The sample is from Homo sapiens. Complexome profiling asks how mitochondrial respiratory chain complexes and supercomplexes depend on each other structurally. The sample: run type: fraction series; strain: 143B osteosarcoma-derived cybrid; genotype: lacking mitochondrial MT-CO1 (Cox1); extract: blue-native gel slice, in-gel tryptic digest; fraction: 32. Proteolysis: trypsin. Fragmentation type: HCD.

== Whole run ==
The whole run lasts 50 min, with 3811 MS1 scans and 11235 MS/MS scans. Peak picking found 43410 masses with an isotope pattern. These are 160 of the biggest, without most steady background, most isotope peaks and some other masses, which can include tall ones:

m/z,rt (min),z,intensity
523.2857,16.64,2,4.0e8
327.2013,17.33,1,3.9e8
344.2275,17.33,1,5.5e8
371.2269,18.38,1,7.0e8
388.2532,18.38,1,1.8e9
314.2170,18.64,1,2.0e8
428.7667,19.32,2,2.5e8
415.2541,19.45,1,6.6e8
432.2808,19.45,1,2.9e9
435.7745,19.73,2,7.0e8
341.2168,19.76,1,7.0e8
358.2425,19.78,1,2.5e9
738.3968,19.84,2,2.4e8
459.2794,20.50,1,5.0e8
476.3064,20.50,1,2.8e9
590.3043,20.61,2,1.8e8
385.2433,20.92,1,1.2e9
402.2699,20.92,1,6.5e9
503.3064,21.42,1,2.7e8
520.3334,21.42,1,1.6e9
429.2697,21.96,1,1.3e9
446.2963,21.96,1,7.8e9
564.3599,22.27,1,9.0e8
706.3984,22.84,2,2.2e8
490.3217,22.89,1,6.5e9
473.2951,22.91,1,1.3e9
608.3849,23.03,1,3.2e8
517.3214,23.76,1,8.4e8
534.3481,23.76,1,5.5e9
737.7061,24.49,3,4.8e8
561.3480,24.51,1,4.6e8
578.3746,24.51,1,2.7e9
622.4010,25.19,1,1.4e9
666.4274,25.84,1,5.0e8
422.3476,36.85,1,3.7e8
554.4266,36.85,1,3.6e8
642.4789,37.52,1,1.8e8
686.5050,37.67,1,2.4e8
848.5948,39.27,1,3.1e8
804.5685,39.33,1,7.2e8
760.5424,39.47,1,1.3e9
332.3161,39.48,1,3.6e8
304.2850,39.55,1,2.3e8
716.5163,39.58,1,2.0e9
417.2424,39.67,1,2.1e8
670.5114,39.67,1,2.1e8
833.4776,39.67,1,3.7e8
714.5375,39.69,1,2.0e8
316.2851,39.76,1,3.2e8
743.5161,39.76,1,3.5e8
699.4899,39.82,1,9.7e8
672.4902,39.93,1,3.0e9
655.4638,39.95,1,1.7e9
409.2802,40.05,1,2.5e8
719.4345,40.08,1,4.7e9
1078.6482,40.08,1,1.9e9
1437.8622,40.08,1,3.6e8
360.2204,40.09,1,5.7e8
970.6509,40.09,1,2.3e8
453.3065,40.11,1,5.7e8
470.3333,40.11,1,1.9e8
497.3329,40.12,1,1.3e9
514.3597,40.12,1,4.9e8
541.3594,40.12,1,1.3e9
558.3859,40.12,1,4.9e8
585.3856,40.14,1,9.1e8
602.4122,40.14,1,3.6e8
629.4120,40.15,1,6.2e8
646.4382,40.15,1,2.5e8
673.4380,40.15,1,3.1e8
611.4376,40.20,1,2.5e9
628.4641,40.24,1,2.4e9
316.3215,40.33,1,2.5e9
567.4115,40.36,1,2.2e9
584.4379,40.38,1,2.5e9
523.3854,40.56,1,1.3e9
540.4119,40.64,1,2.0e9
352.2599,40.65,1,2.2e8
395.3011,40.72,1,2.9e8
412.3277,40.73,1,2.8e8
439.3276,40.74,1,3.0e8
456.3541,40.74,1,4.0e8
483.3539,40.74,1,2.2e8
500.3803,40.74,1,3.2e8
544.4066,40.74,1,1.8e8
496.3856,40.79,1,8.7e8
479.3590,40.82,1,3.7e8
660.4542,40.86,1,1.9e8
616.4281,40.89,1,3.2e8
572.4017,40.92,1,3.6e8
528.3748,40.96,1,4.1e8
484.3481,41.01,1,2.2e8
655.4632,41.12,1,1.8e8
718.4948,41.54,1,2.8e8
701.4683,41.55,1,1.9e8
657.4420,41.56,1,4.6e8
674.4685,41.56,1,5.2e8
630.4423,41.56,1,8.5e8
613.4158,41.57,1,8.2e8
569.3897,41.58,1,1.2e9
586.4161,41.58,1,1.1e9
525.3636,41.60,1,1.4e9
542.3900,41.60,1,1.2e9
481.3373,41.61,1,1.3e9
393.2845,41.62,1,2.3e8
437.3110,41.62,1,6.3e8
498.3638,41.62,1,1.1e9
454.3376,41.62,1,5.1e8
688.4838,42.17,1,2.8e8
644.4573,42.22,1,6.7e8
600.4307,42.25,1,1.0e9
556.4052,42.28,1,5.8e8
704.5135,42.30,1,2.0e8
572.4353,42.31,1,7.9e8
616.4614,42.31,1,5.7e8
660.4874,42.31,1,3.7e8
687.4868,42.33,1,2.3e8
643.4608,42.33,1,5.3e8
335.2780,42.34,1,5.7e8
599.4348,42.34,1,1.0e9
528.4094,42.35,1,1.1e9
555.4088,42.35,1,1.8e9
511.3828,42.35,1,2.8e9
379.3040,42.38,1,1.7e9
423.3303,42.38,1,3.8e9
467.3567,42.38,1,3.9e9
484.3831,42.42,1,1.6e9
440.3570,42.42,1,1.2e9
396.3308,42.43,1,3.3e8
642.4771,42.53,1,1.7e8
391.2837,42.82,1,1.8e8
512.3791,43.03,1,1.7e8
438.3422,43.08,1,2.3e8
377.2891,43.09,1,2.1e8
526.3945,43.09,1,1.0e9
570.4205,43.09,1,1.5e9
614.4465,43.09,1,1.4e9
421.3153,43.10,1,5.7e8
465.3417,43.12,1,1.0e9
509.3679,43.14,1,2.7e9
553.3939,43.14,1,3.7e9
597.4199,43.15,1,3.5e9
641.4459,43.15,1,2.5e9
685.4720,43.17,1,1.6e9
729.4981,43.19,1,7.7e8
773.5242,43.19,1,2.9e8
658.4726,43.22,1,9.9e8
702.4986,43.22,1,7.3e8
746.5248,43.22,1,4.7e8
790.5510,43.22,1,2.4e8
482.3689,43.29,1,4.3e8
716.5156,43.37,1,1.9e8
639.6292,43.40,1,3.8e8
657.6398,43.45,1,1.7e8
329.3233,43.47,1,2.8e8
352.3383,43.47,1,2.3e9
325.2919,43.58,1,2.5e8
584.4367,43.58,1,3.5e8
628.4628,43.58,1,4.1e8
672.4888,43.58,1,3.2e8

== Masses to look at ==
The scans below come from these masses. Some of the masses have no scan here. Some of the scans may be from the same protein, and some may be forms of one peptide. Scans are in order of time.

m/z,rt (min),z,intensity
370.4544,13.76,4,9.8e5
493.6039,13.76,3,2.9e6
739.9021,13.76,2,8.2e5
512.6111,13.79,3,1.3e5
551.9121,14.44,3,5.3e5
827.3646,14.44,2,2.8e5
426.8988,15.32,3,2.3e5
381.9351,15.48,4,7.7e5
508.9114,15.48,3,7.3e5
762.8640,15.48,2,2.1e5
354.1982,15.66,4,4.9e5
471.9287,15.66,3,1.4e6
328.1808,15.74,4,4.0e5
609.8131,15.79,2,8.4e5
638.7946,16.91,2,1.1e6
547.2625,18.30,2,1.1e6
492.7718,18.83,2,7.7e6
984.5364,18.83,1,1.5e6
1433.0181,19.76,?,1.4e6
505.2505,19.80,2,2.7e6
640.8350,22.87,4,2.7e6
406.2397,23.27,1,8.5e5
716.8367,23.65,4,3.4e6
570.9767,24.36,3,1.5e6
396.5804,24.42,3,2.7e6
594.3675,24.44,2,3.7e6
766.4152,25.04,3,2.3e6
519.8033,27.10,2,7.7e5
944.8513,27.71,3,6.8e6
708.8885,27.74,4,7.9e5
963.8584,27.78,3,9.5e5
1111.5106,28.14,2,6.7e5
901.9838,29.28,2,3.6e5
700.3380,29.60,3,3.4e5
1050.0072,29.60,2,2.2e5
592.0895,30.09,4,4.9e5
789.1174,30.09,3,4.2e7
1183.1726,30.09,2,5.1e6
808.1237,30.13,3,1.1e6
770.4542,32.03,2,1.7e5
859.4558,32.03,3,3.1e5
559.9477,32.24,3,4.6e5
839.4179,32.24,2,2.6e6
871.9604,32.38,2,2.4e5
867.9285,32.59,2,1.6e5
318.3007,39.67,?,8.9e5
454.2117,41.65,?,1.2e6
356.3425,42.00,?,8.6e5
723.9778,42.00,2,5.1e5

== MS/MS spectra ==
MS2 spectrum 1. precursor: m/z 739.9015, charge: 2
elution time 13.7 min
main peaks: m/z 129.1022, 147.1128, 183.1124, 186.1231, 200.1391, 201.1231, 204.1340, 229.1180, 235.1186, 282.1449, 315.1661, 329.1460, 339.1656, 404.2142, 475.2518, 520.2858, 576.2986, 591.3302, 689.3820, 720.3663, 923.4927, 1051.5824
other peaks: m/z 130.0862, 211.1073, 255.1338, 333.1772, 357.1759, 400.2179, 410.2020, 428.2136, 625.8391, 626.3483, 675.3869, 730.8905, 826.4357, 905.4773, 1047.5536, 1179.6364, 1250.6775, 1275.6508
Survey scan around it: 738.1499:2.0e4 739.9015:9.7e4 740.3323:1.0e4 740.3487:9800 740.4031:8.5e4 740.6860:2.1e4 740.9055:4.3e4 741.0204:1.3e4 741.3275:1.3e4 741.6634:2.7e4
Sequences that fit: {"EVAGAKPHITAAEGK": "99%"}
Fragment matches: 147.1128 y1; 204.1340 y2; 333.1772 y3; 404.2142 y4; 475.2518 y5; 576.2986 y6; 689.3820 y7; 826.4357 y8; 923.4927 y9; 1051.5824 y10; 1179.6364 y12; 1250.6775 y13; 625.8391 y13(2+); 675.3869 y14(2+); 229.1180 b2; 357.1759 b4; 428.2136 b5; 1275.6508 b13; 129.1022 y1-H2O; 130.0862 y1-NH3; 186.1231 y2-H2O; 315.1661 y3-H2O; 905.4773 y9-H2O; 211.1073 b2-H2O; 282.1449 b3-H2O; 339.1656 b4-H2O; 410.2020 b5-H2O; 201.1231 a2; 400.2179 a5; 730.8905 precursor-H2O(2+); 200.1391 int. AK; 235.1186 int. PH; 329.1460 int. AAEG; 520.2858 int. PHITA

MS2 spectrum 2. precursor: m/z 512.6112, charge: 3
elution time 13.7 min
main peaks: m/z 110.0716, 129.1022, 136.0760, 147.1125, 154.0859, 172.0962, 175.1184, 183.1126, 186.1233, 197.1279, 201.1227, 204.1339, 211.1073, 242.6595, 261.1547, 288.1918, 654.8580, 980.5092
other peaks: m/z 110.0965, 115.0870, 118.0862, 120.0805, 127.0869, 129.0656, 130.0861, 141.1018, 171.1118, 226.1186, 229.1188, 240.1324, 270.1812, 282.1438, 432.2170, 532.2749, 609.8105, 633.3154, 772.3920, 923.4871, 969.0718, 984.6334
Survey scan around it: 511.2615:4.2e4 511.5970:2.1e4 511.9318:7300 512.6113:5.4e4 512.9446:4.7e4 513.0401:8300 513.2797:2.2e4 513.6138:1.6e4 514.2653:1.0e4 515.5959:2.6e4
Sequences that fit: {"EVAGAKPHITAAE(cam)GK": "35%", "something unlisted": "65%"}
Fragment matches: 147.1125 y1; 204.1339 y2; 532.2749 y5; 633.3154 y6; 980.5092 y9; 229.1188 b2; 129.1022 y1-H2O; 130.0861 y1-NH3; 186.1233 y2-H2O; 211.1073 b2-H2O; 282.1438 b3-H2O; 201.1227 a2; 110.0716 immonium H

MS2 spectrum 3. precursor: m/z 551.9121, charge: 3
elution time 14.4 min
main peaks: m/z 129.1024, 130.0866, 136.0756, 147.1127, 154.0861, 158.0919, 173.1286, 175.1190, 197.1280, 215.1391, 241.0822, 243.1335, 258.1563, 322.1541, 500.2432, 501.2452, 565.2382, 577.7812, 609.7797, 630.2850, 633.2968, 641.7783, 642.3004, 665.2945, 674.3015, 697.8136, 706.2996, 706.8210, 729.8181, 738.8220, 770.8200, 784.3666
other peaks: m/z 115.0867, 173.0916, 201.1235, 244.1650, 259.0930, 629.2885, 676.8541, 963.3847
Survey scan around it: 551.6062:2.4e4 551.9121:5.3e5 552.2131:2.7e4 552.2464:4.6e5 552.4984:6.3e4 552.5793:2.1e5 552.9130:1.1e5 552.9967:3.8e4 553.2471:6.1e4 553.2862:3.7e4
Sequences that fit: {"IEEVRDAM(ox)ENEM(ox)R": "99%"}
Fragment matches: 175.1190 y1; 322.1541 y2; 565.2382 y4; 641.7783 y10(2+); 706.2996 y11(2+); 770.8200 y12(2+); 243.1335 b2; 158.0919 y1-NH3; 258.1563 y2-CH4SO; 630.2850 y5-CH4SO; 963.3847 y8-CH4SO; 609.7797 y10-CH4SO(2+); 674.3015 y11-CH4SO(2+); 738.8220 y12-CH4SO(2+); 215.1391 a2; 500.2432 int. EVRD

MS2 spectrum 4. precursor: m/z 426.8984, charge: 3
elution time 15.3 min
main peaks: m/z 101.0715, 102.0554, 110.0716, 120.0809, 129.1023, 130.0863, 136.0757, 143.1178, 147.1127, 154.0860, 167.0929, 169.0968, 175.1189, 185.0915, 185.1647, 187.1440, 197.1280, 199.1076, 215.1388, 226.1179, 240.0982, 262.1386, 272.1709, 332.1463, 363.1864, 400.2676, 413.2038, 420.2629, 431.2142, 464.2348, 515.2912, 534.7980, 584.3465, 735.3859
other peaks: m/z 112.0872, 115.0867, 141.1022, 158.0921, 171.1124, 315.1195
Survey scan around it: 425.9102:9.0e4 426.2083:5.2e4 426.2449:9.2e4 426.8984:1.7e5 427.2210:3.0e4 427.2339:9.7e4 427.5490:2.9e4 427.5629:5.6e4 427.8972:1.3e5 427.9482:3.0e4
Sequences that fit: {"HH(cam)VLGTITTDK": "40%", "H(cam)HVLGTITTDK": "30%", "something unlisted": "30%"}
The fragments leave the site open.
Fragment matches for the leading candidate: 147.1127 y1; 262.1386 y2; 363.1864 y3; 464.2348 y4; 735.3859 y7; 332.1463 b2; 431.2142 b3; 129.1023 y1-H2O; 130.0863 y1-NH3; 413.2038 b3-H2O; 110.0716 immonium H

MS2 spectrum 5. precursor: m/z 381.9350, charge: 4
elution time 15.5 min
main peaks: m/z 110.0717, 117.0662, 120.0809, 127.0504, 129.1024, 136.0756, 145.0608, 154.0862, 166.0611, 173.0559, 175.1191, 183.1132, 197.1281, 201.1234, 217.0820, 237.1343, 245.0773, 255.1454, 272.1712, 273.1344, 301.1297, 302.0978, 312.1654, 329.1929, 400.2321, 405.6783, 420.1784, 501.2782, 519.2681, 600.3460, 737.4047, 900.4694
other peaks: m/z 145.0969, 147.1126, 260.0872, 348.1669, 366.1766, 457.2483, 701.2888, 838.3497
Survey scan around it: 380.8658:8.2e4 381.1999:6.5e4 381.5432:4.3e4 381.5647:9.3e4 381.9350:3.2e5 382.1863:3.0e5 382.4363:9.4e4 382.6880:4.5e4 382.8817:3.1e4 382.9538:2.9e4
Sequences that fit: {"SGDEVHYHVTAGPR": "99%"}
Fragment matches: 175.1191 y1; 272.1712 y2; 329.1929 y3; 400.2321 y4; 501.2782 y5; 600.3460 y6; 737.4047 y7; 900.4694 y8; 519.2681 y9(2+); 145.0608 b2; 260.0872 b3; 255.1454 y2-NH3; 312.1654 y3-NH3; 127.0504 b2-H2O; 117.0662 a2; 173.0559 int. GD; 183.1132 int. VT-H2O; 201.1234 int. VT; 217.0820 int. DE-CO; 237.1343 int. VH; 245.0773 int. DE; 273.1344 int. HY-CO; 301.1297 int. HY; 302.0978 int. GDE; 348.1669 int. EVH-H2O; 366.1766 int. EVH; 110.0717 immonium H; 136.0756 immonium Y

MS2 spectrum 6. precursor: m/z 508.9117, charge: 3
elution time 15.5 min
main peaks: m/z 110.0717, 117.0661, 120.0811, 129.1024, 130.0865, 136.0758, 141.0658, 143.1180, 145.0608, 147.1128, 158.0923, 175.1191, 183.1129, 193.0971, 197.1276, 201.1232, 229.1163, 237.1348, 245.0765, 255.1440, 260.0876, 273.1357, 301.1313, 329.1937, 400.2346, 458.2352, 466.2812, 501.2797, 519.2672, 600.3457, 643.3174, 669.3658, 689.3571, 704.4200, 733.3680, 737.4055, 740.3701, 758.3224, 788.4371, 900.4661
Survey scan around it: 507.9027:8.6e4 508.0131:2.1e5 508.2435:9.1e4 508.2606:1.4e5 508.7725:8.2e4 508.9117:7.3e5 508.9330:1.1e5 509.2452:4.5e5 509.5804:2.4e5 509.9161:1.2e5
Same neutral mass as scan 5, at another charge and at about the same time. Shared peaks include that scan's y1, y3, y4, y5, y6, y7, y8 and y9(2+).
Sequences that fit: {"SGDEVHYHVTAGPR": "99%"}
Fragment matches: 175.1191 y1; 329.1937 y3; 400.2346 y4; 501.2797 y5; 600.3457 y6; 737.4055 y7; 900.4661 y8; 519.2672 y9(2+); 145.0608 b2; 260.0876 b3; 158.0923 y1-NH3; 255.1440 y2-NH3; 117.0661 a2; 183.1129 int. VT-H2O; 201.1232 int. VT; 229.1163 int. EV; 237.1348 int. VH; 245.0765 int. DE; 273.1357 int. HY-CO; 301.1313 int. HY; 110.0717 immonium H; 136.0758 immonium Y

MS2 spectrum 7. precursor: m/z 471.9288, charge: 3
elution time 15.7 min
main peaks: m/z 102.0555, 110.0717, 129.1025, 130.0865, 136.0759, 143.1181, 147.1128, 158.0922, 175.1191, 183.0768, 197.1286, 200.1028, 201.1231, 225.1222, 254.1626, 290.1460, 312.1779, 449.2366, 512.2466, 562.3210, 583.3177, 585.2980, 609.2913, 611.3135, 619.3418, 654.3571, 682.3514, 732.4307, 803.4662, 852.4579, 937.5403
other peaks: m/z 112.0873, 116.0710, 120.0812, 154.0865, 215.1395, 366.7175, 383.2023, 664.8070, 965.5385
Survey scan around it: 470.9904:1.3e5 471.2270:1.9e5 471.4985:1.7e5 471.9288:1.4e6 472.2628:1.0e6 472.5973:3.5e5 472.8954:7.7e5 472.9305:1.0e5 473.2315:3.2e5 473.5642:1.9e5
Sequences that fit: {"RPEEVALGLHHR": "99%"}
Fragment matches: 175.1191 y1; 312.1779 y2; 449.2366 y3; 225.1222 y3(2+); 562.3210 y4; 619.3418 y5; 732.4307 y6; 366.7175 y6(2+); 803.4662 y7; 254.1626 b2; 383.2023 b3; 512.2466 b4; 611.3135 b5; 682.3514 b6; 852.4579 b8; 965.5385 b9; 158.0922 y1-NH3; 583.3177 a5; 654.3571 a6; 102.0555 immonium E; 110.0717 immonium H; 112.0873 immonium R-NH3

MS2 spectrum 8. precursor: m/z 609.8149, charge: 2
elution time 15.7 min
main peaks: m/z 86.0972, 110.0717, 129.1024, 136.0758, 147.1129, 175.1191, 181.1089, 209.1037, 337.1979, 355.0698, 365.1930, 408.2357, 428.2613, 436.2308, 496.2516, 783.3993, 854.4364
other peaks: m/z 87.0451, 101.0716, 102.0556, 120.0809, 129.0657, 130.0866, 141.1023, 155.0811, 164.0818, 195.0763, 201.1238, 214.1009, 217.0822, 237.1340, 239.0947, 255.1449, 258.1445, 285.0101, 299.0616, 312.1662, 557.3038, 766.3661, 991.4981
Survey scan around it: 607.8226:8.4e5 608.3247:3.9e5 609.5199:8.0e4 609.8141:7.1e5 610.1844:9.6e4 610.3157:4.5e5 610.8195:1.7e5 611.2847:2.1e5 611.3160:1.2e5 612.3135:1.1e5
Sequences that fit: {"AGVHAPEEVGPR": "99%"}
Fragment matches: 175.1191 y1; 428.2613 y4; 557.3038 y5; 783.3993 y7; 854.4364 y8; 991.4981 y9; 496.2516 y9(2+); 129.0657 b2; 365.1930 b4; 436.2308 b5; 255.1449 y2-NH3; 312.1662 y3-NH3; 766.3661 y7-NH3; 101.0716 a2; 337.1979 a4; 408.2357 a5; 155.0811 int. GP; 181.1089 int. HA-CO; 209.1037 int. HA; 237.1340 int. VH; 102.0556 immonium E; 110.0717 immonium H

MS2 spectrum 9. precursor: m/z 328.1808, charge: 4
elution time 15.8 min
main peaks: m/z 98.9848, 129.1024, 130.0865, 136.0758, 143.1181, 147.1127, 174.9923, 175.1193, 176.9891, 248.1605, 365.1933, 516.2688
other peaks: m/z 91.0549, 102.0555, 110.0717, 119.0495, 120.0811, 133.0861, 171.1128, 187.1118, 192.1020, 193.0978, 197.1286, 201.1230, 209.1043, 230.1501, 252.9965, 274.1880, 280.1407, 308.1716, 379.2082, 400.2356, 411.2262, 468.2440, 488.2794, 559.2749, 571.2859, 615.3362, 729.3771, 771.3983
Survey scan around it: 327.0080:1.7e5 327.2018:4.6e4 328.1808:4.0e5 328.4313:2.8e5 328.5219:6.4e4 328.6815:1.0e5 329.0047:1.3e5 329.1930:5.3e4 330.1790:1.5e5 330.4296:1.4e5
Sequences that fit: {"AVHAHVNLGYTK": "99%"}
Fragment matches: 147.1127 y1; 248.1605 y2; 411.2262 y3; 468.2440 y4; 171.1128 b2; 308.1716 b3; 379.2082 b4; 516.2688 b5; 615.3362 b6; 729.3771 b7; 365.1933 b7(2+); 129.1024 y1-H2O; 130.0865 y1-NH3; 230.1501 y2-H2O; 143.1181 a2; 110.0717 immonium H; 136.0758 immonium Y

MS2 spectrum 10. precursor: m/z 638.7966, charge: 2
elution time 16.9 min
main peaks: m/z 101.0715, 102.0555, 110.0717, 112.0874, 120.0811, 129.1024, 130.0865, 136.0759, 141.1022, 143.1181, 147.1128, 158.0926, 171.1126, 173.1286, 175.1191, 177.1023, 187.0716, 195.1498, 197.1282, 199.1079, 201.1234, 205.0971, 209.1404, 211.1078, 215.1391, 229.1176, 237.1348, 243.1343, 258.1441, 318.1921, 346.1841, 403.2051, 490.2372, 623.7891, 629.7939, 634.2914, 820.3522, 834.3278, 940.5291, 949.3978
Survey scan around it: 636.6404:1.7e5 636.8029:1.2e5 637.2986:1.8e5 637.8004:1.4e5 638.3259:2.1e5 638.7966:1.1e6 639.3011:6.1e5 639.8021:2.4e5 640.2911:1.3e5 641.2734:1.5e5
Sequences that fit: {"EGGGKPNSSSNSR": "60%", "something unlisted": "40%"}
Fragment matches: 175.1191 y1; 187.0716 b2; 158.0926 y1-NH3; 102.0555 a1; 629.7939 precursor-H2O(2+); 112.0874 immonium R-NH3

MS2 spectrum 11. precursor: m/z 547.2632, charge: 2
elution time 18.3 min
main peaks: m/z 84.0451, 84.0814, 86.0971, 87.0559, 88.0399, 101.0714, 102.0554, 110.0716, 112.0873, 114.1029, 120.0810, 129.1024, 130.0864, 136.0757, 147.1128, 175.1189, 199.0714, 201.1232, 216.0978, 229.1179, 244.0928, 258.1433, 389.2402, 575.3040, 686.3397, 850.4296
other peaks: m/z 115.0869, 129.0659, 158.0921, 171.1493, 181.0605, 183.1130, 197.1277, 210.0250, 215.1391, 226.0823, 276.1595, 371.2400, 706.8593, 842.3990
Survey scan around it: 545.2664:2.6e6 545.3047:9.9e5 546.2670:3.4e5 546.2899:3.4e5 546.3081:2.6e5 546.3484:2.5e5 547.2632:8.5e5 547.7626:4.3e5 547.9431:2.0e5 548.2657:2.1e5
Sequences that fit: {"NEFQGELEK": "99%"}
Fragment matches: 147.1128 y1; 389.2402 y3; 575.3040 y5; 850.4296 y7; 244.0928 b2; 129.1024 y1-H2O; 130.0864 y1-NH3; 258.1433 y2-H2O; 686.3397 y6-NH3; 226.0823 b2-H2O; 87.0559 a1; 216.0978 a2; 84.0451 immonium E-H2O; 84.0814 immonium K-NH3; 86.0971 immonium L/I; 101.0714 immonium Q; 102.0554 immonium E; 120.0810 immonium F

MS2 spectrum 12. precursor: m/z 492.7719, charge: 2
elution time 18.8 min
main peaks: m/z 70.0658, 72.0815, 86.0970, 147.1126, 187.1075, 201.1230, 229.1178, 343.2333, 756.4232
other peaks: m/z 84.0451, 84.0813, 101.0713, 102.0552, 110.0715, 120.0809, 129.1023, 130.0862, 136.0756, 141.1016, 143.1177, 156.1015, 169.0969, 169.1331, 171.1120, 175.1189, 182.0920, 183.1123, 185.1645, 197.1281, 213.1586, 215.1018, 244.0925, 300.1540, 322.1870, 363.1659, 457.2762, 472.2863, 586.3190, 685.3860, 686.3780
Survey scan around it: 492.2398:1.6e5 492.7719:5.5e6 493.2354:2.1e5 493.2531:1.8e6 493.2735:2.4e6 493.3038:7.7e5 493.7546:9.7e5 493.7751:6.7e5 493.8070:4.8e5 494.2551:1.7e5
Sequences that fit: {"DLAVENPVK": "99%"}
Fragment matches: 147.1126 y1; 343.2333 y3; 457.2762 y4; 586.3190 y5; 685.3860 y6; 756.4232 y7; 229.1178 b2; 300.1540 b3; 129.1023 y1-H2O; 130.0862 y1-NH3; 201.1230 a2; 143.1177 int. AV-CO; 169.1331 int. PV-CO; 171.1120 int. AV; 197.1281 int. PV; 244.0925 int. EN; 70.0658 immonium P; 72.0815 immonium V; 84.0451 immonium E-H2O; 84.0813 immonium K-NH3; 86.0970 immonium L/I; 102.0552 immonium E

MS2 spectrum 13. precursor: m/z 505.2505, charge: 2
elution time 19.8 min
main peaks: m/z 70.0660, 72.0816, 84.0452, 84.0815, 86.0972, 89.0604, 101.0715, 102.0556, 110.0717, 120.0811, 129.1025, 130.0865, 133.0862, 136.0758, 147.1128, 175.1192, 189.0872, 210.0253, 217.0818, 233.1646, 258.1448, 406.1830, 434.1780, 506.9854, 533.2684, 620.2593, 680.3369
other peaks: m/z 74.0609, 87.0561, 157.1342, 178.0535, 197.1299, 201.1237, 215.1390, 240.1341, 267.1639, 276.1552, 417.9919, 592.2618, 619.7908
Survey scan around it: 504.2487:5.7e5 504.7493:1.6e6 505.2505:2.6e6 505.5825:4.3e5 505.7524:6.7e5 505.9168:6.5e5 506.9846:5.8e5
Sequences that fit: {"SELFGETAR": "65%", "something unlisted": "35%"}
Fragment matches: 175.1192 y1; 533.2684 y5; 680.3369 y6; 217.0818 b2; 189.0872 a2; 74.0609 immonium T; 84.0452 immonium E-H2O; 86.0972 immonium L/I; 102.0556 immonium E; 120.0811 immonium F

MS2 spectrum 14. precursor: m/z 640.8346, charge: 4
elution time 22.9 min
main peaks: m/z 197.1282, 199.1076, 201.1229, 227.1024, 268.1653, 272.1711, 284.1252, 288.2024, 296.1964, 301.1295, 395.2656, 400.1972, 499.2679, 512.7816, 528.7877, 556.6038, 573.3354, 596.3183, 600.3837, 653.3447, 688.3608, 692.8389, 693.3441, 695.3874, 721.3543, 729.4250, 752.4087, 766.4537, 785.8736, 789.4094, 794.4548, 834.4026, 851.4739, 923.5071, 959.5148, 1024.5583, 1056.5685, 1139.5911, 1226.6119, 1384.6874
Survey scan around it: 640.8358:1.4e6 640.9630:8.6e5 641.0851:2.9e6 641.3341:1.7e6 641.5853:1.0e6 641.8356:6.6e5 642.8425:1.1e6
Sequences that fit: {"YHVPVVVVPEGSASDTH(cam)EQAILR": "85%", "something unlisted": "15%"}
Fragment matches: 288.2024 y2; 600.3837 y5; 729.4250 y6; 923.5071 y7; 1024.5583 y8; 512.7816 y8(2+); 1139.5911 y9; 1226.6119 y10; 1384.6874 y12; 692.8389 y12(2+); 721.3543 y13(2+); 785.8736 y14(2+); 834.4026 y15(2+); 556.6038 y15(3+); 301.1295 b2; 400.1972 b3; 596.3183 b5; 695.3874 b6; 794.4548 b7; 197.1282 int. VP; 199.1076 int. PE-CO; 227.1024 int. PE; 284.1252 int. PEG; 296.1964 int. VPV; 395.2656 int. VPVV; 693.3441 y12(2+) M+1

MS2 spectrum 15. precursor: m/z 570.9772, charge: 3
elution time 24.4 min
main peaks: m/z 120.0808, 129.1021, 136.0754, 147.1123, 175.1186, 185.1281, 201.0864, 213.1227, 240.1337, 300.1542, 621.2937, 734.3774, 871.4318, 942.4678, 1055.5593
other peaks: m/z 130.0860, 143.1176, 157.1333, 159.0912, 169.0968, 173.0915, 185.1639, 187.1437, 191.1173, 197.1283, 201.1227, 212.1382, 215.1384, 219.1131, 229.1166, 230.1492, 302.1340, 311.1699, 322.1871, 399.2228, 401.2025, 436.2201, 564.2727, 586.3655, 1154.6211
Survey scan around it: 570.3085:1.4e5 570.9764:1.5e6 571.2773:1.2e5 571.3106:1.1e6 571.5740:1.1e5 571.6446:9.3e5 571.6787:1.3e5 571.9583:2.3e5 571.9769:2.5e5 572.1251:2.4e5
Sequences that fit: none found

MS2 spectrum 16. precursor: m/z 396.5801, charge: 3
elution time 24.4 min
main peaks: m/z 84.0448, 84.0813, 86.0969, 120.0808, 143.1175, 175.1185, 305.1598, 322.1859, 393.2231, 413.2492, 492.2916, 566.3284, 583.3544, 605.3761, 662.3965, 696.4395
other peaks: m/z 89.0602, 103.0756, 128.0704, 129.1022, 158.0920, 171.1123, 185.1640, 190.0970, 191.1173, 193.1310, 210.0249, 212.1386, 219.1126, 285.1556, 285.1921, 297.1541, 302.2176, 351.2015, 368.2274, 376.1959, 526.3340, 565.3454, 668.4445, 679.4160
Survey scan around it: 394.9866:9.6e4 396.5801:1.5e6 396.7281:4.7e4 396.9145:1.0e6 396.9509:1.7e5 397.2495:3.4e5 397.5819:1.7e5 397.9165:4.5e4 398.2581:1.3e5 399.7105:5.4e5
Sequences that fit: {"KGVQLGLVAFR": "99%"}
Fragment matches: 175.1185 y1; 322.1859 y2; 393.2231 y3; 492.2916 y4; 605.3761 y5; 662.3965 y6; 285.1921 b3; 413.2492 b4; 526.3340 b5; 583.3544 b6; 696.4395 b7; 158.0920 y1-NH3; 305.1598 y2-NH3; 376.1959 y3-NH3; 565.3454 b6-H2O; 566.3284 b6-NH3; 679.4160 b7-NH3; 668.4445 a7; 143.1175 int. LG-CO; 171.1123 int. LG; 191.1173 int. AF-CO; 219.1126 int. AF; 285.1556 int. GVQ; 84.0448 immonium Q-NH3; 84.0813 immonium K-NH3; 86.0969 immonium L/I; 120.0808 immonium F

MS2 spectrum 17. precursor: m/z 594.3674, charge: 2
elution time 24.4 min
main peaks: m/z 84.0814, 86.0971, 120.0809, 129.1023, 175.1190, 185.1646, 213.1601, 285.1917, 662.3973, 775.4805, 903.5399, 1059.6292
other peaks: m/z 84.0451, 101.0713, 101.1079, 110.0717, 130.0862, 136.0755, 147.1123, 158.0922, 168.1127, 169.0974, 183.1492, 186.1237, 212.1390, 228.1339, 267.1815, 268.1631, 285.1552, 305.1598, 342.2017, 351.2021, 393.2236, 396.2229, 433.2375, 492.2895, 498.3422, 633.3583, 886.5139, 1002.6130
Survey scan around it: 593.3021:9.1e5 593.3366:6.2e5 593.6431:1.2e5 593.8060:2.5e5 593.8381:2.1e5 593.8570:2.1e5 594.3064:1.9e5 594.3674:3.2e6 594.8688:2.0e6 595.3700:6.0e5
Same neutral mass as scan 16, at another charge and at about the same time. Shared peaks include scan 16's b3, y1, y3, y4 and y6.
Sequences that fit: {"KGVQLGLVAFR": "99%"}
Fragment matches: 175.1190 y1; 393.2236 y3; 492.2895 y4; 662.3973 y6; 775.4805 y7; 903.5399 y8; 1002.6130 y9; 1059.6292 y10; 186.1237 b2; 285.1917 b3; 158.0922 y1-NH3; 305.1598 y2-NH3; 886.5139 y8-NH3; 168.1127 b2-H2O; 169.0974 b2-NH3; 267.1815 b3-H2O; 268.1631 b3-NH3; 396.2229 b4-NH3; 101.1079 a1; 185.1646 int. LV-CO; 213.1601 int. LV; 228.1339 int. VQ; 285.1552 int. GVQ; 84.0451 immonium Q-NH3; 84.0814 immonium K-NH3; 86.0971 immonium L/I; 101.0713 immonium Q; 120.0809 immonium F

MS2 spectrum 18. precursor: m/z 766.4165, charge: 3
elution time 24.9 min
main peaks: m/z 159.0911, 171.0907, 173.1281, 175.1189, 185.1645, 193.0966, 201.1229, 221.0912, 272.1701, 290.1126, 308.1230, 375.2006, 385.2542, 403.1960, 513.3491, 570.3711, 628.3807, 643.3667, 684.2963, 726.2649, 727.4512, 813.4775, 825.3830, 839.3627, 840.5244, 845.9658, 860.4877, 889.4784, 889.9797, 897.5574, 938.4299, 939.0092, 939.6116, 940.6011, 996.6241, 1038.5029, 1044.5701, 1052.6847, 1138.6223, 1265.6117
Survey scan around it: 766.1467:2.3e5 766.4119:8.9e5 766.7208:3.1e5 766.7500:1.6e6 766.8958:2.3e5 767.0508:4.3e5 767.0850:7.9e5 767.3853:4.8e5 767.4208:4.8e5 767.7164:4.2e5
Sequences that fit: {"GYSLVSGGTDNH(cam)LVLVDLRPK": "45%", "GYSLVSGGTD(cam)NHLVLVDLRPK": "25%", "something unlisted": "30%"}
The fragments leave the site open.
Fragment matches for the leading candidate: 513.3491 y4; 628.3807 y5; 727.4512 y6; 840.5244 y7; 939.6116 y8; 1052.6847 y9; 845.9658 y15(2+); 889.4784 y16(2+); 939.0092 y17(2+); 221.0912 b2; 308.1230 b3; 290.1126 b3-H2O; 403.1960 b4-H2O; 193.0966 a2; 173.1281 int. SL-CO; 201.1229 int. SL; 889.9797 y16(2+) M+1

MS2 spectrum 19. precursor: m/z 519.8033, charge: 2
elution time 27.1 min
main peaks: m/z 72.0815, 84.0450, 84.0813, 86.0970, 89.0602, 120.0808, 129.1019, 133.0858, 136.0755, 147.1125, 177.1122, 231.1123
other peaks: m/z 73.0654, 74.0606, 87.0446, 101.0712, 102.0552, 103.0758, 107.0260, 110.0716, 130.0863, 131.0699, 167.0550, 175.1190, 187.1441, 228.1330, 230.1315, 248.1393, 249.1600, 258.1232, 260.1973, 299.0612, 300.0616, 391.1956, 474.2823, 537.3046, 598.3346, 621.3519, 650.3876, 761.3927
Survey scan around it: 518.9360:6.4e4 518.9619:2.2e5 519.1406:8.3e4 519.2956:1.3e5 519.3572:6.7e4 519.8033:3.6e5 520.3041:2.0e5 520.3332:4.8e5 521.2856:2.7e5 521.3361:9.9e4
Sequences that fit: {"QFLLNYLK": "80%", "something unlisted": "20%"}
Fragment matches: 147.1125 y1; 260.1973 y2; 537.3046 y4; 650.3876 y5; 129.1019 y1-H2O; 130.0863 y1-NH3; 258.1232 b2-H2O; 598.3346 b5-H2O; 761.3927 b6-H2O; 101.0712 a1; 248.1393 a2; 391.1956 int. LNY; 84.0450 immonium Q-NH3; 84.0813 immonium K-NH3; 86.0970 immonium L/I; 120.0808 immonium F; 136.0755 immonium Y

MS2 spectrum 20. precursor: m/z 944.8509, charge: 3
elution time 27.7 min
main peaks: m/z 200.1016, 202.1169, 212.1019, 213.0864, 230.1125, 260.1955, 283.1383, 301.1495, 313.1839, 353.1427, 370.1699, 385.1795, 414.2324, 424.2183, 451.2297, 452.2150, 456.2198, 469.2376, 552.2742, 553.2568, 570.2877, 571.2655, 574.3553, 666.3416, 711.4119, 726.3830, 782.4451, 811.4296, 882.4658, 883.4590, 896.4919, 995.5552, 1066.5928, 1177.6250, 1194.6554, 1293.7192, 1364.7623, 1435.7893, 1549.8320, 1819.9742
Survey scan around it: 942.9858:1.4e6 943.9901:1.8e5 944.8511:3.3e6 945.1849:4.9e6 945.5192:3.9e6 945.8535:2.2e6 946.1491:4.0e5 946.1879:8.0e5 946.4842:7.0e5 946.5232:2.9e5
Sequences that fit: {"QTASVTLQAIAAQNAAVQAVNAHSNILK": "99%"}
Fragment matches: 260.1955 y2; 574.3553 y5; 711.4119 y6; 782.4451 y7; 896.4919 y8; 995.5552 y9; 1066.5928 y10; 1194.6554 y11; 1293.7192 y12; 1364.7623 y13; 1435.7893 y14; 1549.8320 y15; 1819.9742 y18; 230.1125 b2; 301.1495 b3; 1177.6250 y11-NH3; 212.1019 b2-H2O; 213.0864 b2-NH3; 283.1383 b3-H2O; 370.1699 b4-H2O; 469.2376 b5-H2O; 570.2877 b6-H2O; 571.2655 b6-NH3; 811.4296 b8-H2O; 882.4658 b9-H2O; 883.4590 b9-NH3; 202.1169 a2; 200.1016 int. QA; 313.1839 int. LQA; 385.1795 int. AAQN; 414.2324 int. TLQA

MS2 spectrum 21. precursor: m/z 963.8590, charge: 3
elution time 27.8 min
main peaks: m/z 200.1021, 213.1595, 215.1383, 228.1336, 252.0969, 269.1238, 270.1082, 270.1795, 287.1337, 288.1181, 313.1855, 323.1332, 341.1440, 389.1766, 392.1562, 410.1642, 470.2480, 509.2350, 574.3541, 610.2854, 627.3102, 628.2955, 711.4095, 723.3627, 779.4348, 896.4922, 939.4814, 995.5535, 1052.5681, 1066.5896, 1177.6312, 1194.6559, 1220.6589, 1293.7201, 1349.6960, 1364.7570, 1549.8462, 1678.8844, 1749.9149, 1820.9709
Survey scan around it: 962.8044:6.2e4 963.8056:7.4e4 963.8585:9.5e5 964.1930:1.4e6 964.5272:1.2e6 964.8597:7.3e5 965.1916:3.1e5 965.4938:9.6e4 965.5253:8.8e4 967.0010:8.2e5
Sequences that fit: {"(cam)-QTASVTLQAIAAQNAAVQAVNAHSNILK": "30%", "something unlisted": "70%"}
Fragment matches: 574.3541 y5; 711.4095 y6; 896.4922 y8; 995.5535 y9; 1066.5896 y10; 1194.6559 y11; 1293.7201 y12; 1364.7570 y13; 1549.8462 y15; 287.1337 b2; 1177.6312 y11-NH3; 269.1238 b2-H2O; 270.1082 b2-NH3; 341.1440 b3-NH3; 627.3102 b6-H2O; 628.2955 b6-NH3; 939.4814 b9-H2O; 1052.5681 b10-H2O; 1678.8844 b17-NH3; 200.1021 int. QA; 215.1383 int. TL; 228.1336 int. VQ; 313.1855 int. LQA

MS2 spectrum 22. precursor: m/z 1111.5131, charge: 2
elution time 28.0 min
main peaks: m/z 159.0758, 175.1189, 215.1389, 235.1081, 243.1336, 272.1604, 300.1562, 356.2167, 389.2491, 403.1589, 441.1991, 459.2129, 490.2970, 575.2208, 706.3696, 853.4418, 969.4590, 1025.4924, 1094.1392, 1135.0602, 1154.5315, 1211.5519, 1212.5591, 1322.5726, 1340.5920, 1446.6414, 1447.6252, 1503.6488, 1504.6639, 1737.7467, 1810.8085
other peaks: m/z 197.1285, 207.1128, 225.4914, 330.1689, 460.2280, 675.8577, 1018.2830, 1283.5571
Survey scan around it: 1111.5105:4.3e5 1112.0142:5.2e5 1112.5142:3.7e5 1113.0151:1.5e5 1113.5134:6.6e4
Sequences that fit: {"IEIESFYEGED(cam)FSETLTR": "70%", "something unlisted": "30%"}
Fragment matches: 175.1189 y1; 389.2491 y3; 490.2970 y4; 706.3696 y6; 853.4418 y7; 1025.4924 y8; 1154.5315 y9; 1211.5519 y10; 1340.5920 y11; 1503.6488 y12; 1737.7467 y14; 243.1336 b2; 356.2167 b3; 1322.5726 y11-H2O; 215.1389 a2; 207.1128 int. SF-CO; 235.1081 int. SF; 1212.5591 y10 M+1; 1504.6639 y12 M+1

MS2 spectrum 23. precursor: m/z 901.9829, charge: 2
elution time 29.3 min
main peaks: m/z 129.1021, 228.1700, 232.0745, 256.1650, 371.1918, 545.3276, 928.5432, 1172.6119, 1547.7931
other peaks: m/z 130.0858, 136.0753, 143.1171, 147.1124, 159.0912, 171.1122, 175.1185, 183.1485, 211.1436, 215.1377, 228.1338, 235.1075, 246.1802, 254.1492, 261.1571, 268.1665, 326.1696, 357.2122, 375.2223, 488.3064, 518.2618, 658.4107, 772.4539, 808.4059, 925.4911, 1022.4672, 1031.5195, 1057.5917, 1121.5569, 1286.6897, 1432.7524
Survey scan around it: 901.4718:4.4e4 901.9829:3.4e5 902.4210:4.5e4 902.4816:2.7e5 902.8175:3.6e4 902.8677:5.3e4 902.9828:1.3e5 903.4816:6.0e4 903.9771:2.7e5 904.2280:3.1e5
Sequences that fit: {"(cam)-VVDFIDEGVNIGLEVK": "70%", "something unlisted": "30%"}
Fragment matches: 147.1124 y1; 246.1802 y2; 375.2223 y3; 488.3064 y4; 545.3276 y5; 658.4107 y6; 772.4539 y7; 928.5432 y9; 1057.5917 y10; 1172.6119 y11; 1432.7524 y13; 1547.7931 y14; 256.1650 b2; 371.1918 b3; 518.2618 b4; 130.0858 y1-NH3; 357.2122 y3-H2O; 129.1021 a1; 228.1700 a2; 143.1171 int. IG-CO; 171.1122 int. IG; 228.1338 int. NI; 261.1571 int. FI

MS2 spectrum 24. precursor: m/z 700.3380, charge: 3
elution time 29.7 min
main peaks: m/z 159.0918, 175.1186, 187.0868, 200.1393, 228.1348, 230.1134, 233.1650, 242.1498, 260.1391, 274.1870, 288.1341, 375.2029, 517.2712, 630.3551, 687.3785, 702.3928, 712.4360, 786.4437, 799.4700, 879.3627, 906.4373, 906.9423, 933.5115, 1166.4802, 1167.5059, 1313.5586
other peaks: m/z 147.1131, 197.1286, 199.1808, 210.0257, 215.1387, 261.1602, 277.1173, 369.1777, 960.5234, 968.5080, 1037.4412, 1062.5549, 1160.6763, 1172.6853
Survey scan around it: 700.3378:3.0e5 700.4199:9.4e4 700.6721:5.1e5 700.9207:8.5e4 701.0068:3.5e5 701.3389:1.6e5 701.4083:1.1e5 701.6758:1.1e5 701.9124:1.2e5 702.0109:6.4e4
Sequences that fit: {"TWWDRYEEFVGLNEVR": "99%"}
Fragment matches: 175.1186 y1; 274.1870 y2; 517.2712 y4; 630.3551 y5; 687.3785 y6; 786.4437 y7; 933.5115 y8; 1062.5549 y9; 906.4373 y14(2+); 288.1341 b2; 1037.4412 b7; 1166.4802 b8; 1313.5586 b9; 260.1391 a2; 200.1393 int. LN-CO; 228.1348 int. LN; 277.1173 int. EF; 159.0918 immonium W; 906.9423 y14(2+) M+1

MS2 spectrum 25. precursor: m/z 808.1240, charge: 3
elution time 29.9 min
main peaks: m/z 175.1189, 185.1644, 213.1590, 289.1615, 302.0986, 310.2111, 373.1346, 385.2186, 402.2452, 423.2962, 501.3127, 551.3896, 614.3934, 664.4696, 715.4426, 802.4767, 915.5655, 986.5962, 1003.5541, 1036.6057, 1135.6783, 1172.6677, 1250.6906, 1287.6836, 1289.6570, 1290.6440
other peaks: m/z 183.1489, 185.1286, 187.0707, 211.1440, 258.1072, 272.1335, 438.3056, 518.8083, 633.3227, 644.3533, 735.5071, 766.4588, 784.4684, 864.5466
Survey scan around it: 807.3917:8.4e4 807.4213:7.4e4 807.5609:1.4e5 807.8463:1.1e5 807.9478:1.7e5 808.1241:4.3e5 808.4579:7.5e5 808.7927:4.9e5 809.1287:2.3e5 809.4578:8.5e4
Sequences that fit: {"KPLVIIAED(cam)VDGEALSTLVLNR": "70%", "KPLVIIAE(cam)DVDGEALSTLVLNR": "5%", "something unlisted": "25%"}
The fragments leave the site open.
Fragment matches for the leading candidate: 175.1189 y1; 289.1615 y2; 402.2452 y3; 501.3127 y4; 614.3934 y5; 715.4426 y6; 802.4767 y7; 915.5655 y8; 986.5962 y9; 1172.6677 y11; 1287.6836 y12; 644.3533 y12(2+); 438.3056 b4; 551.3896 b5; 664.4696 b6; 735.5071 b7; 864.5466 b8; 1036.6057 b9; 518.8083 b9(2+); 1135.6783 b10; 1250.6906 b11; 272.1335 y2-NH3; 385.2186 y3-NH3; 784.4684 y7-H2O; 211.1440 b4-NH3(2+); 185.1286 int. IA; 185.1644 int. LV-CO; 187.0707 int. GE; 213.1590 int. LV; 258.1072 int. GEA; 302.0986 int. ED(cam); 310.2111 int. PLV; 373.1346 int. AED(cam); 423.2962 int. PLVI

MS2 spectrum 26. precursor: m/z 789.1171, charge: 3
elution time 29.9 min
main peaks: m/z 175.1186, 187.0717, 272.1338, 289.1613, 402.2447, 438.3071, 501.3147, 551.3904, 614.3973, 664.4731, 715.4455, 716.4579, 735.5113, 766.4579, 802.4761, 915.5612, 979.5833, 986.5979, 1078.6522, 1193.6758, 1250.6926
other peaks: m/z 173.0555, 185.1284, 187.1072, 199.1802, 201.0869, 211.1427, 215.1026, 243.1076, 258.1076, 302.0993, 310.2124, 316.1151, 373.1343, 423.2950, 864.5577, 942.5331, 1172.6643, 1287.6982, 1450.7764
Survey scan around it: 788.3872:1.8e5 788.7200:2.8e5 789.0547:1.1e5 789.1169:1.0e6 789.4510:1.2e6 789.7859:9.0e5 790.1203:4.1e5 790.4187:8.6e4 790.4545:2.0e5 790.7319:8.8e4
Sequences that fit: {"KPLVIIAEDVDGEALSTLVLNR": "99%"}
Fragment matches: 175.1186 y1; 289.1613 y2; 402.2447 y3; 501.3147 y4; 614.3973 y5; 715.4455 y6; 802.4761 y7; 915.5612 y8; 986.5979 y9; 1172.6643 y11; 1287.6982 y12; 438.3071 b4; 551.3904 b5; 664.4731 b6; 735.5113 b7; 864.5577 b8; 979.5833 b9; 1078.6522 b10; 1193.6758 b11; 1250.6926 b12; 1450.7764 b14; 272.1338 y2-NH3; 211.1427 b4-NH3(2+); 173.0555 int. DG; 185.1284 int. IA; 187.0717 int. GE; 187.1072 int. DV-CO; 201.0869 int. AE; 215.1026 int. DV; 258.1076 int. GEA; 302.0993 int. DGE; 310.2124 int. PLV; 316.1151 int. AED; 373.1343 int. DGEA; 423.2950 int. PLVI

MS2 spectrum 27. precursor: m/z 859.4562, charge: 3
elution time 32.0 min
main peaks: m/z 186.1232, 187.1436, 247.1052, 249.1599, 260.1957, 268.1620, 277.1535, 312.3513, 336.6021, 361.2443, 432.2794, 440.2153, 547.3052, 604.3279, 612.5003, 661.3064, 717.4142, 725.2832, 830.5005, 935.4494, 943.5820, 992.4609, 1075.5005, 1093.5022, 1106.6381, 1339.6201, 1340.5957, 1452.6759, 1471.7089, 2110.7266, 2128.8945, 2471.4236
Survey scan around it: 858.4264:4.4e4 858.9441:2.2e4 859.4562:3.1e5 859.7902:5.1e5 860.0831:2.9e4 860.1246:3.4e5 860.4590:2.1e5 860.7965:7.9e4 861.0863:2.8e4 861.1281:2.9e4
Sequences that fit: {"(cam)-KIEFDSASGTYTLYLIIGDATLK": "65%", "K(cam)IEFDSASGTYTLYLIIGDATLK": "20%"}
The fragments leave the site open.
Fragment matches for the leading candidate: 260.1957 y2; 361.2443 y3; 432.2794 y4; 547.3052 y5; 604.3279 y6; 717.4142 y7; 830.5005 y8; 943.5820 y9; 1106.6381 y10; 186.1232 b1; 935.4494 b8; 992.4609 b9; 1093.5022 b10; 1075.5005 b10-H2O; 1339.6201 b12-H2O; 1340.5957 b12-NH3; 1452.6759 b13-H2O; 249.1599 int. LY-CO; 277.1535 int. LY

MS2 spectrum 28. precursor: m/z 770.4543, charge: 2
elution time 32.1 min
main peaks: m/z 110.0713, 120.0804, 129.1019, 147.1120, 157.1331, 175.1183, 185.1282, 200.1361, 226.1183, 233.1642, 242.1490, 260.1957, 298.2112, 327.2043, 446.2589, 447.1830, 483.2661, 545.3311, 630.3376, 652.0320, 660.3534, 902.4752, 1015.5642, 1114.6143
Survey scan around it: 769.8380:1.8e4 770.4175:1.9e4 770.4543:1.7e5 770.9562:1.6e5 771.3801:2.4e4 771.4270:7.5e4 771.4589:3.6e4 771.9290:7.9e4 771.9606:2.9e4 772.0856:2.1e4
Sequences that fit: {"ALIQVLELDVADIK": "99%"}
Fragment matches: 147.1120 y1; 260.1957 y2; 446.2589 y4; 545.3311 y5; 660.3534 y6; 902.4752 y8; 1015.5642 y9; 185.1282 b2; 298.2112 b3; 129.1019 y1-H2O; 157.1331 a2; 242.1490 int. IQ

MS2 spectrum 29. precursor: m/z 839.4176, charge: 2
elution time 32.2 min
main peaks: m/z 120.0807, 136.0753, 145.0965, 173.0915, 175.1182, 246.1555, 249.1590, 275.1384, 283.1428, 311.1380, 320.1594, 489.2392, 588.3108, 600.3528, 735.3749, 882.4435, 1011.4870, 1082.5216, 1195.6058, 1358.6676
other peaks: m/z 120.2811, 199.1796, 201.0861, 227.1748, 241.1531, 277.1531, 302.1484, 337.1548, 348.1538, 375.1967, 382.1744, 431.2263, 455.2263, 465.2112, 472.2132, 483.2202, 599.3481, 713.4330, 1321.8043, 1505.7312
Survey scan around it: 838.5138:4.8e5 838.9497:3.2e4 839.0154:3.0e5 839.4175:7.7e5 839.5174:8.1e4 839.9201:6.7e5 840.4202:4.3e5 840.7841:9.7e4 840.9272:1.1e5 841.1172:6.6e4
Sequences that fit: {"TAFYLAEFFVNEAR": "99%"}
Fragment matches: 175.1182 y1; 246.1555 y2; 375.1967 y3; 489.2392 y4; 588.3108 y5; 735.3749 y6; 882.4435 y7; 1011.4870 y8; 1082.5216 y9; 1195.6058 y10; 1358.6676 y11; 1505.7312 y12; 173.0915 b2; 320.1594 b3; 483.2202 b4; 472.2132 y4-NH3; 302.1484 b3-H2O; 465.2112 b4-H2O; 145.0965 a2; 455.2263 a4; 201.0861 int. AE; 249.1590 int. YL-CO; 277.1531 int. YL; 283.1428 int. FY-CO; 311.1380 int. FY; 348.1538 int. AEF; 382.1744 int. AFY; 120.0807 immonium F; 136.0753 immonium Y

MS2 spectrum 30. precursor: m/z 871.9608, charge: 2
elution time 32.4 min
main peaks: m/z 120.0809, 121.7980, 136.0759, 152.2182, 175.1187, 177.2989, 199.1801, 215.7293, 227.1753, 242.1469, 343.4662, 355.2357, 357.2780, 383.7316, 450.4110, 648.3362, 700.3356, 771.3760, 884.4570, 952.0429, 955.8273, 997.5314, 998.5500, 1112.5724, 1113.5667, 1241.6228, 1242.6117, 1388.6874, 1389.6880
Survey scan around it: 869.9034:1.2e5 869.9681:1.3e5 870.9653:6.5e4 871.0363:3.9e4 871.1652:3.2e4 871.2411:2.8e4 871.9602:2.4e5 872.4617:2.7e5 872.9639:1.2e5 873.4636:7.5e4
Sequences that fit: {"ILQFEDILANTFYR": "99%"}
Fragment matches: 175.1187 y1; 700.3356 y5; 771.3760 y6; 884.4570 y7; 997.5314 y8; 1112.5724 y9; 1241.6228 y10; 1388.6874 y11; 227.1753 b2; 355.2357 b3; 199.1801 a2; 120.0809 immonium F; 136.0759 immonium Y

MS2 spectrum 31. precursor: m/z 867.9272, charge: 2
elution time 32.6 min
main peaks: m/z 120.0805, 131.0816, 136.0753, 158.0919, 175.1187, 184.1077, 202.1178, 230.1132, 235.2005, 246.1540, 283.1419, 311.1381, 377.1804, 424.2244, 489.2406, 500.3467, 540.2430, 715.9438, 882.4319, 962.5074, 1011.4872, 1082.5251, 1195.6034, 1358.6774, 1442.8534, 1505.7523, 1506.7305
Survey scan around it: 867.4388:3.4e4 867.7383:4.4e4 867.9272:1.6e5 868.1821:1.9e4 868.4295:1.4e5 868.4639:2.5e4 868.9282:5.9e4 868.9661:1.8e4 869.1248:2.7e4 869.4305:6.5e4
Relative to scan 29, the neutral mass is about 57.02 Da heavier. Recurring here: scan 29's y1, y2, y4, y8, y9, y10, y11 and y12. Shifted by that mass: that scan's b2 to 230.1132, b3 to 377.1804, b4 to 540.2430.
Sequences that fit: {"(cam)-TAFYLAEFFVNEAR": "65%", "something unlisted": "35%"}
Fragment matches: 175.1187 y1; 246.1540 y2; 489.2406 y4; 1011.4872 y8; 1082.5251 y9; 1195.6034 y10; 1358.6774 y11; 1505.7523 y12; 230.1132 b2; 377.1804 b3; 540.2430 b4; 158.0919 y1-NH3; 131.0816 a1; 202.1178 a2; 283.1419 int. FY-CO; 311.1381 int. FY; 424.2244 int. FYL; 120.0805 immonium F; 136.0753 immonium Y

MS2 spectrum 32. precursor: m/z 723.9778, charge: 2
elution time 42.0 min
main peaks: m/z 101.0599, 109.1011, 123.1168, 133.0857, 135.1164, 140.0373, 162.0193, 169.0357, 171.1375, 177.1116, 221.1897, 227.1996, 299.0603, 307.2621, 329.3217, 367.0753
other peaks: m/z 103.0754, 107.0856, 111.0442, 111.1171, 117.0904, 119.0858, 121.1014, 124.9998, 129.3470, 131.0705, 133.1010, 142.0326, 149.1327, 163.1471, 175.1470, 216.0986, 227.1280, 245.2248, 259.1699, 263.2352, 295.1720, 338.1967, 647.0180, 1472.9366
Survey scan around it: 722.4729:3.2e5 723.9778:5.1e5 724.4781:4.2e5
Sequences that fit: no confident match

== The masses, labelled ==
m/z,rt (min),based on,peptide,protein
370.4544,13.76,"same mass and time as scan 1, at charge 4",EVAGAKPHITAAEGK,IMMT
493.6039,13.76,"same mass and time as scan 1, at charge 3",EVAGAKPHITAAEGK,IMMT
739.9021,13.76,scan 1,EVAGAKPHITAAEGK,IMMT
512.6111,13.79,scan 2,EVAGAKPHITAAE(cam)GK (only a guess),"IMMT, if the peptide is right"
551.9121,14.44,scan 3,IEEVRDAM(ox)ENEM(ox)R,IMMT
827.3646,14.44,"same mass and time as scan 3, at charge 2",IEEVRDAM(ox)ENEM(ox)R,IMMT
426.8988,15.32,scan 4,HH(cam)VLGTITTDK (only a guess),"NOMO2 (or a close relative), if the peptide is right"
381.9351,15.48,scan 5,SGDEVHYHVTAGPR,CSPG4
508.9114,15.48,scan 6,SGDEVHYHVTAGPR,CSPG4
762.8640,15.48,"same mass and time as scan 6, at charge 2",SGDEVHYHVTAGPR,CSPG4
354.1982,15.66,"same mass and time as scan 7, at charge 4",RPEEVALGLHHR,CCDC51
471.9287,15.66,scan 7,RPEEVALGLHHR,CCDC51
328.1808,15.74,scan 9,AVHAHVNLGYTK,NIPSNAP3A
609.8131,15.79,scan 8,AGVHAPEEVGPR,VMA22
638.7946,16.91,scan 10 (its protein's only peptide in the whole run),EGGGKPNSSSNSR (uncertain),"HCN1, if the peptide is right (rests on one peptide)"
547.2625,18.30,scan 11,NEFQGELEK,GOLM1
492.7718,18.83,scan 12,DLAVENPVK,BCS1L
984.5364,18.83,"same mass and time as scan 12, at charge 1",DLAVENPVK,BCS1L
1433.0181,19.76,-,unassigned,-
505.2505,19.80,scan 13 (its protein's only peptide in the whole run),SELFGETAR (uncertain),"AGRN, if the peptide is right (rests on one peptide)"
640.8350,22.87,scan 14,YHVPVVVVPEGSASDTH(cam)EQAILR,RPN2
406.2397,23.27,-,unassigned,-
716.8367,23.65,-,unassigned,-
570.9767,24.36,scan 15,unassigned,-
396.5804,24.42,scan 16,KGVQLGLVAFR,BCS1L
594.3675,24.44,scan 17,KGVQLGLVAFR,BCS1L
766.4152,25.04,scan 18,GYSLVSGGTDNH(cam)LVLVDLRPK (only a guess),"SHMT2, if the peptide is right"
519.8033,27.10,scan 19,QFLLNYLK (uncertain),"TTI1, if the peptide is right"
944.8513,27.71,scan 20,QTASVTLQAIAAQNAAVQAVNAHSNILK,IMMT
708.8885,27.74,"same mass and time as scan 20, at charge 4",QTASVTLQAIAAQNAAVQAVNAHSNILK,IMMT
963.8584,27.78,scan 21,(cam)-QTASVTLQAIAAQNAAVQAVNAHSNILK (only a guess),"IMMT, if the peptide is right"
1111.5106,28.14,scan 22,IEIESFYEGED(cam)FSETLTR (uncertain),"HSPA5, if the peptide is right"
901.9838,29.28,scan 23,(cam)-VVDFIDEGVNIGLEVK (uncertain),"SHMT2, if the peptide is right"
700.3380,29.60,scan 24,TWWDRYEEFVGLNEVR,CCDC51
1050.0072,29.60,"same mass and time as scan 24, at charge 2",TWWDRYEEFVGLNEVR,CCDC51
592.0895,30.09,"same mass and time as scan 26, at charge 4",KPLVIIAEDVDGEALSTLVLNR,HSPD1
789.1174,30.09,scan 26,KPLVIIAEDVDGEALSTLVLNR,HSPD1
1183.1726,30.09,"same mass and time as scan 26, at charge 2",KPLVIIAEDVDGEALSTLVLNR,HSPD1
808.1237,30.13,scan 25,KPLVIIAED(cam)VDGEALSTLVLNR (uncertain),"HSPD1, if the peptide is right"
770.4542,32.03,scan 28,ALIQVLELDVADIK,TTI1
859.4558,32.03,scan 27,(cam)-KIEFDSASGTYTLYLIIGDATLK (site uncertain),RPN2
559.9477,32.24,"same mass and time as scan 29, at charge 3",TAFYLAEFFVNEAR,GGH
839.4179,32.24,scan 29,TAFYLAEFFVNEAR,GGH
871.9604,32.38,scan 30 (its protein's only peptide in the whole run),ILQFEDILANTFYR,SNX25 (rests on one peptide)
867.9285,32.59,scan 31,(cam)-TAFYLAEFFVNEAR (uncertain),"GGH, if the peptide is right"
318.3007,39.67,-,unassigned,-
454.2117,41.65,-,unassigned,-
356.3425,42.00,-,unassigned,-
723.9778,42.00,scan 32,unassigned,-

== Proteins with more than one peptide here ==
- Scans 1, 3 and 20: 3 peptides of MICOS complex subunit MIC60 (IMMT, Q16891). These scans cover residues 230-257, 316-330 and 468-480 of its 758 residues. Scans 2 and 21 may belong here too.
- Scans 7 and 24: 2 peptides of Mitochondrial potassium channel (CCDC51, Q96ER9). These scans cover residues 48-59 and 81-96 of its 411 residues.
- Scans 12, 16 and 17: 2 peptides of Mitochondrial chaperone BCS1 (BCS1L, Q9Y276). These scans cover residues 34-44 and 292-300 of its 419 residues.
- Scans 14 and 27: 2 peptides of Dolichyl-diphosphooligosaccharide--protein glycosyltransferase subunit 2 (RPN2, P04844). These scans cover residues 267-289 and 469-491 of its 631 residues.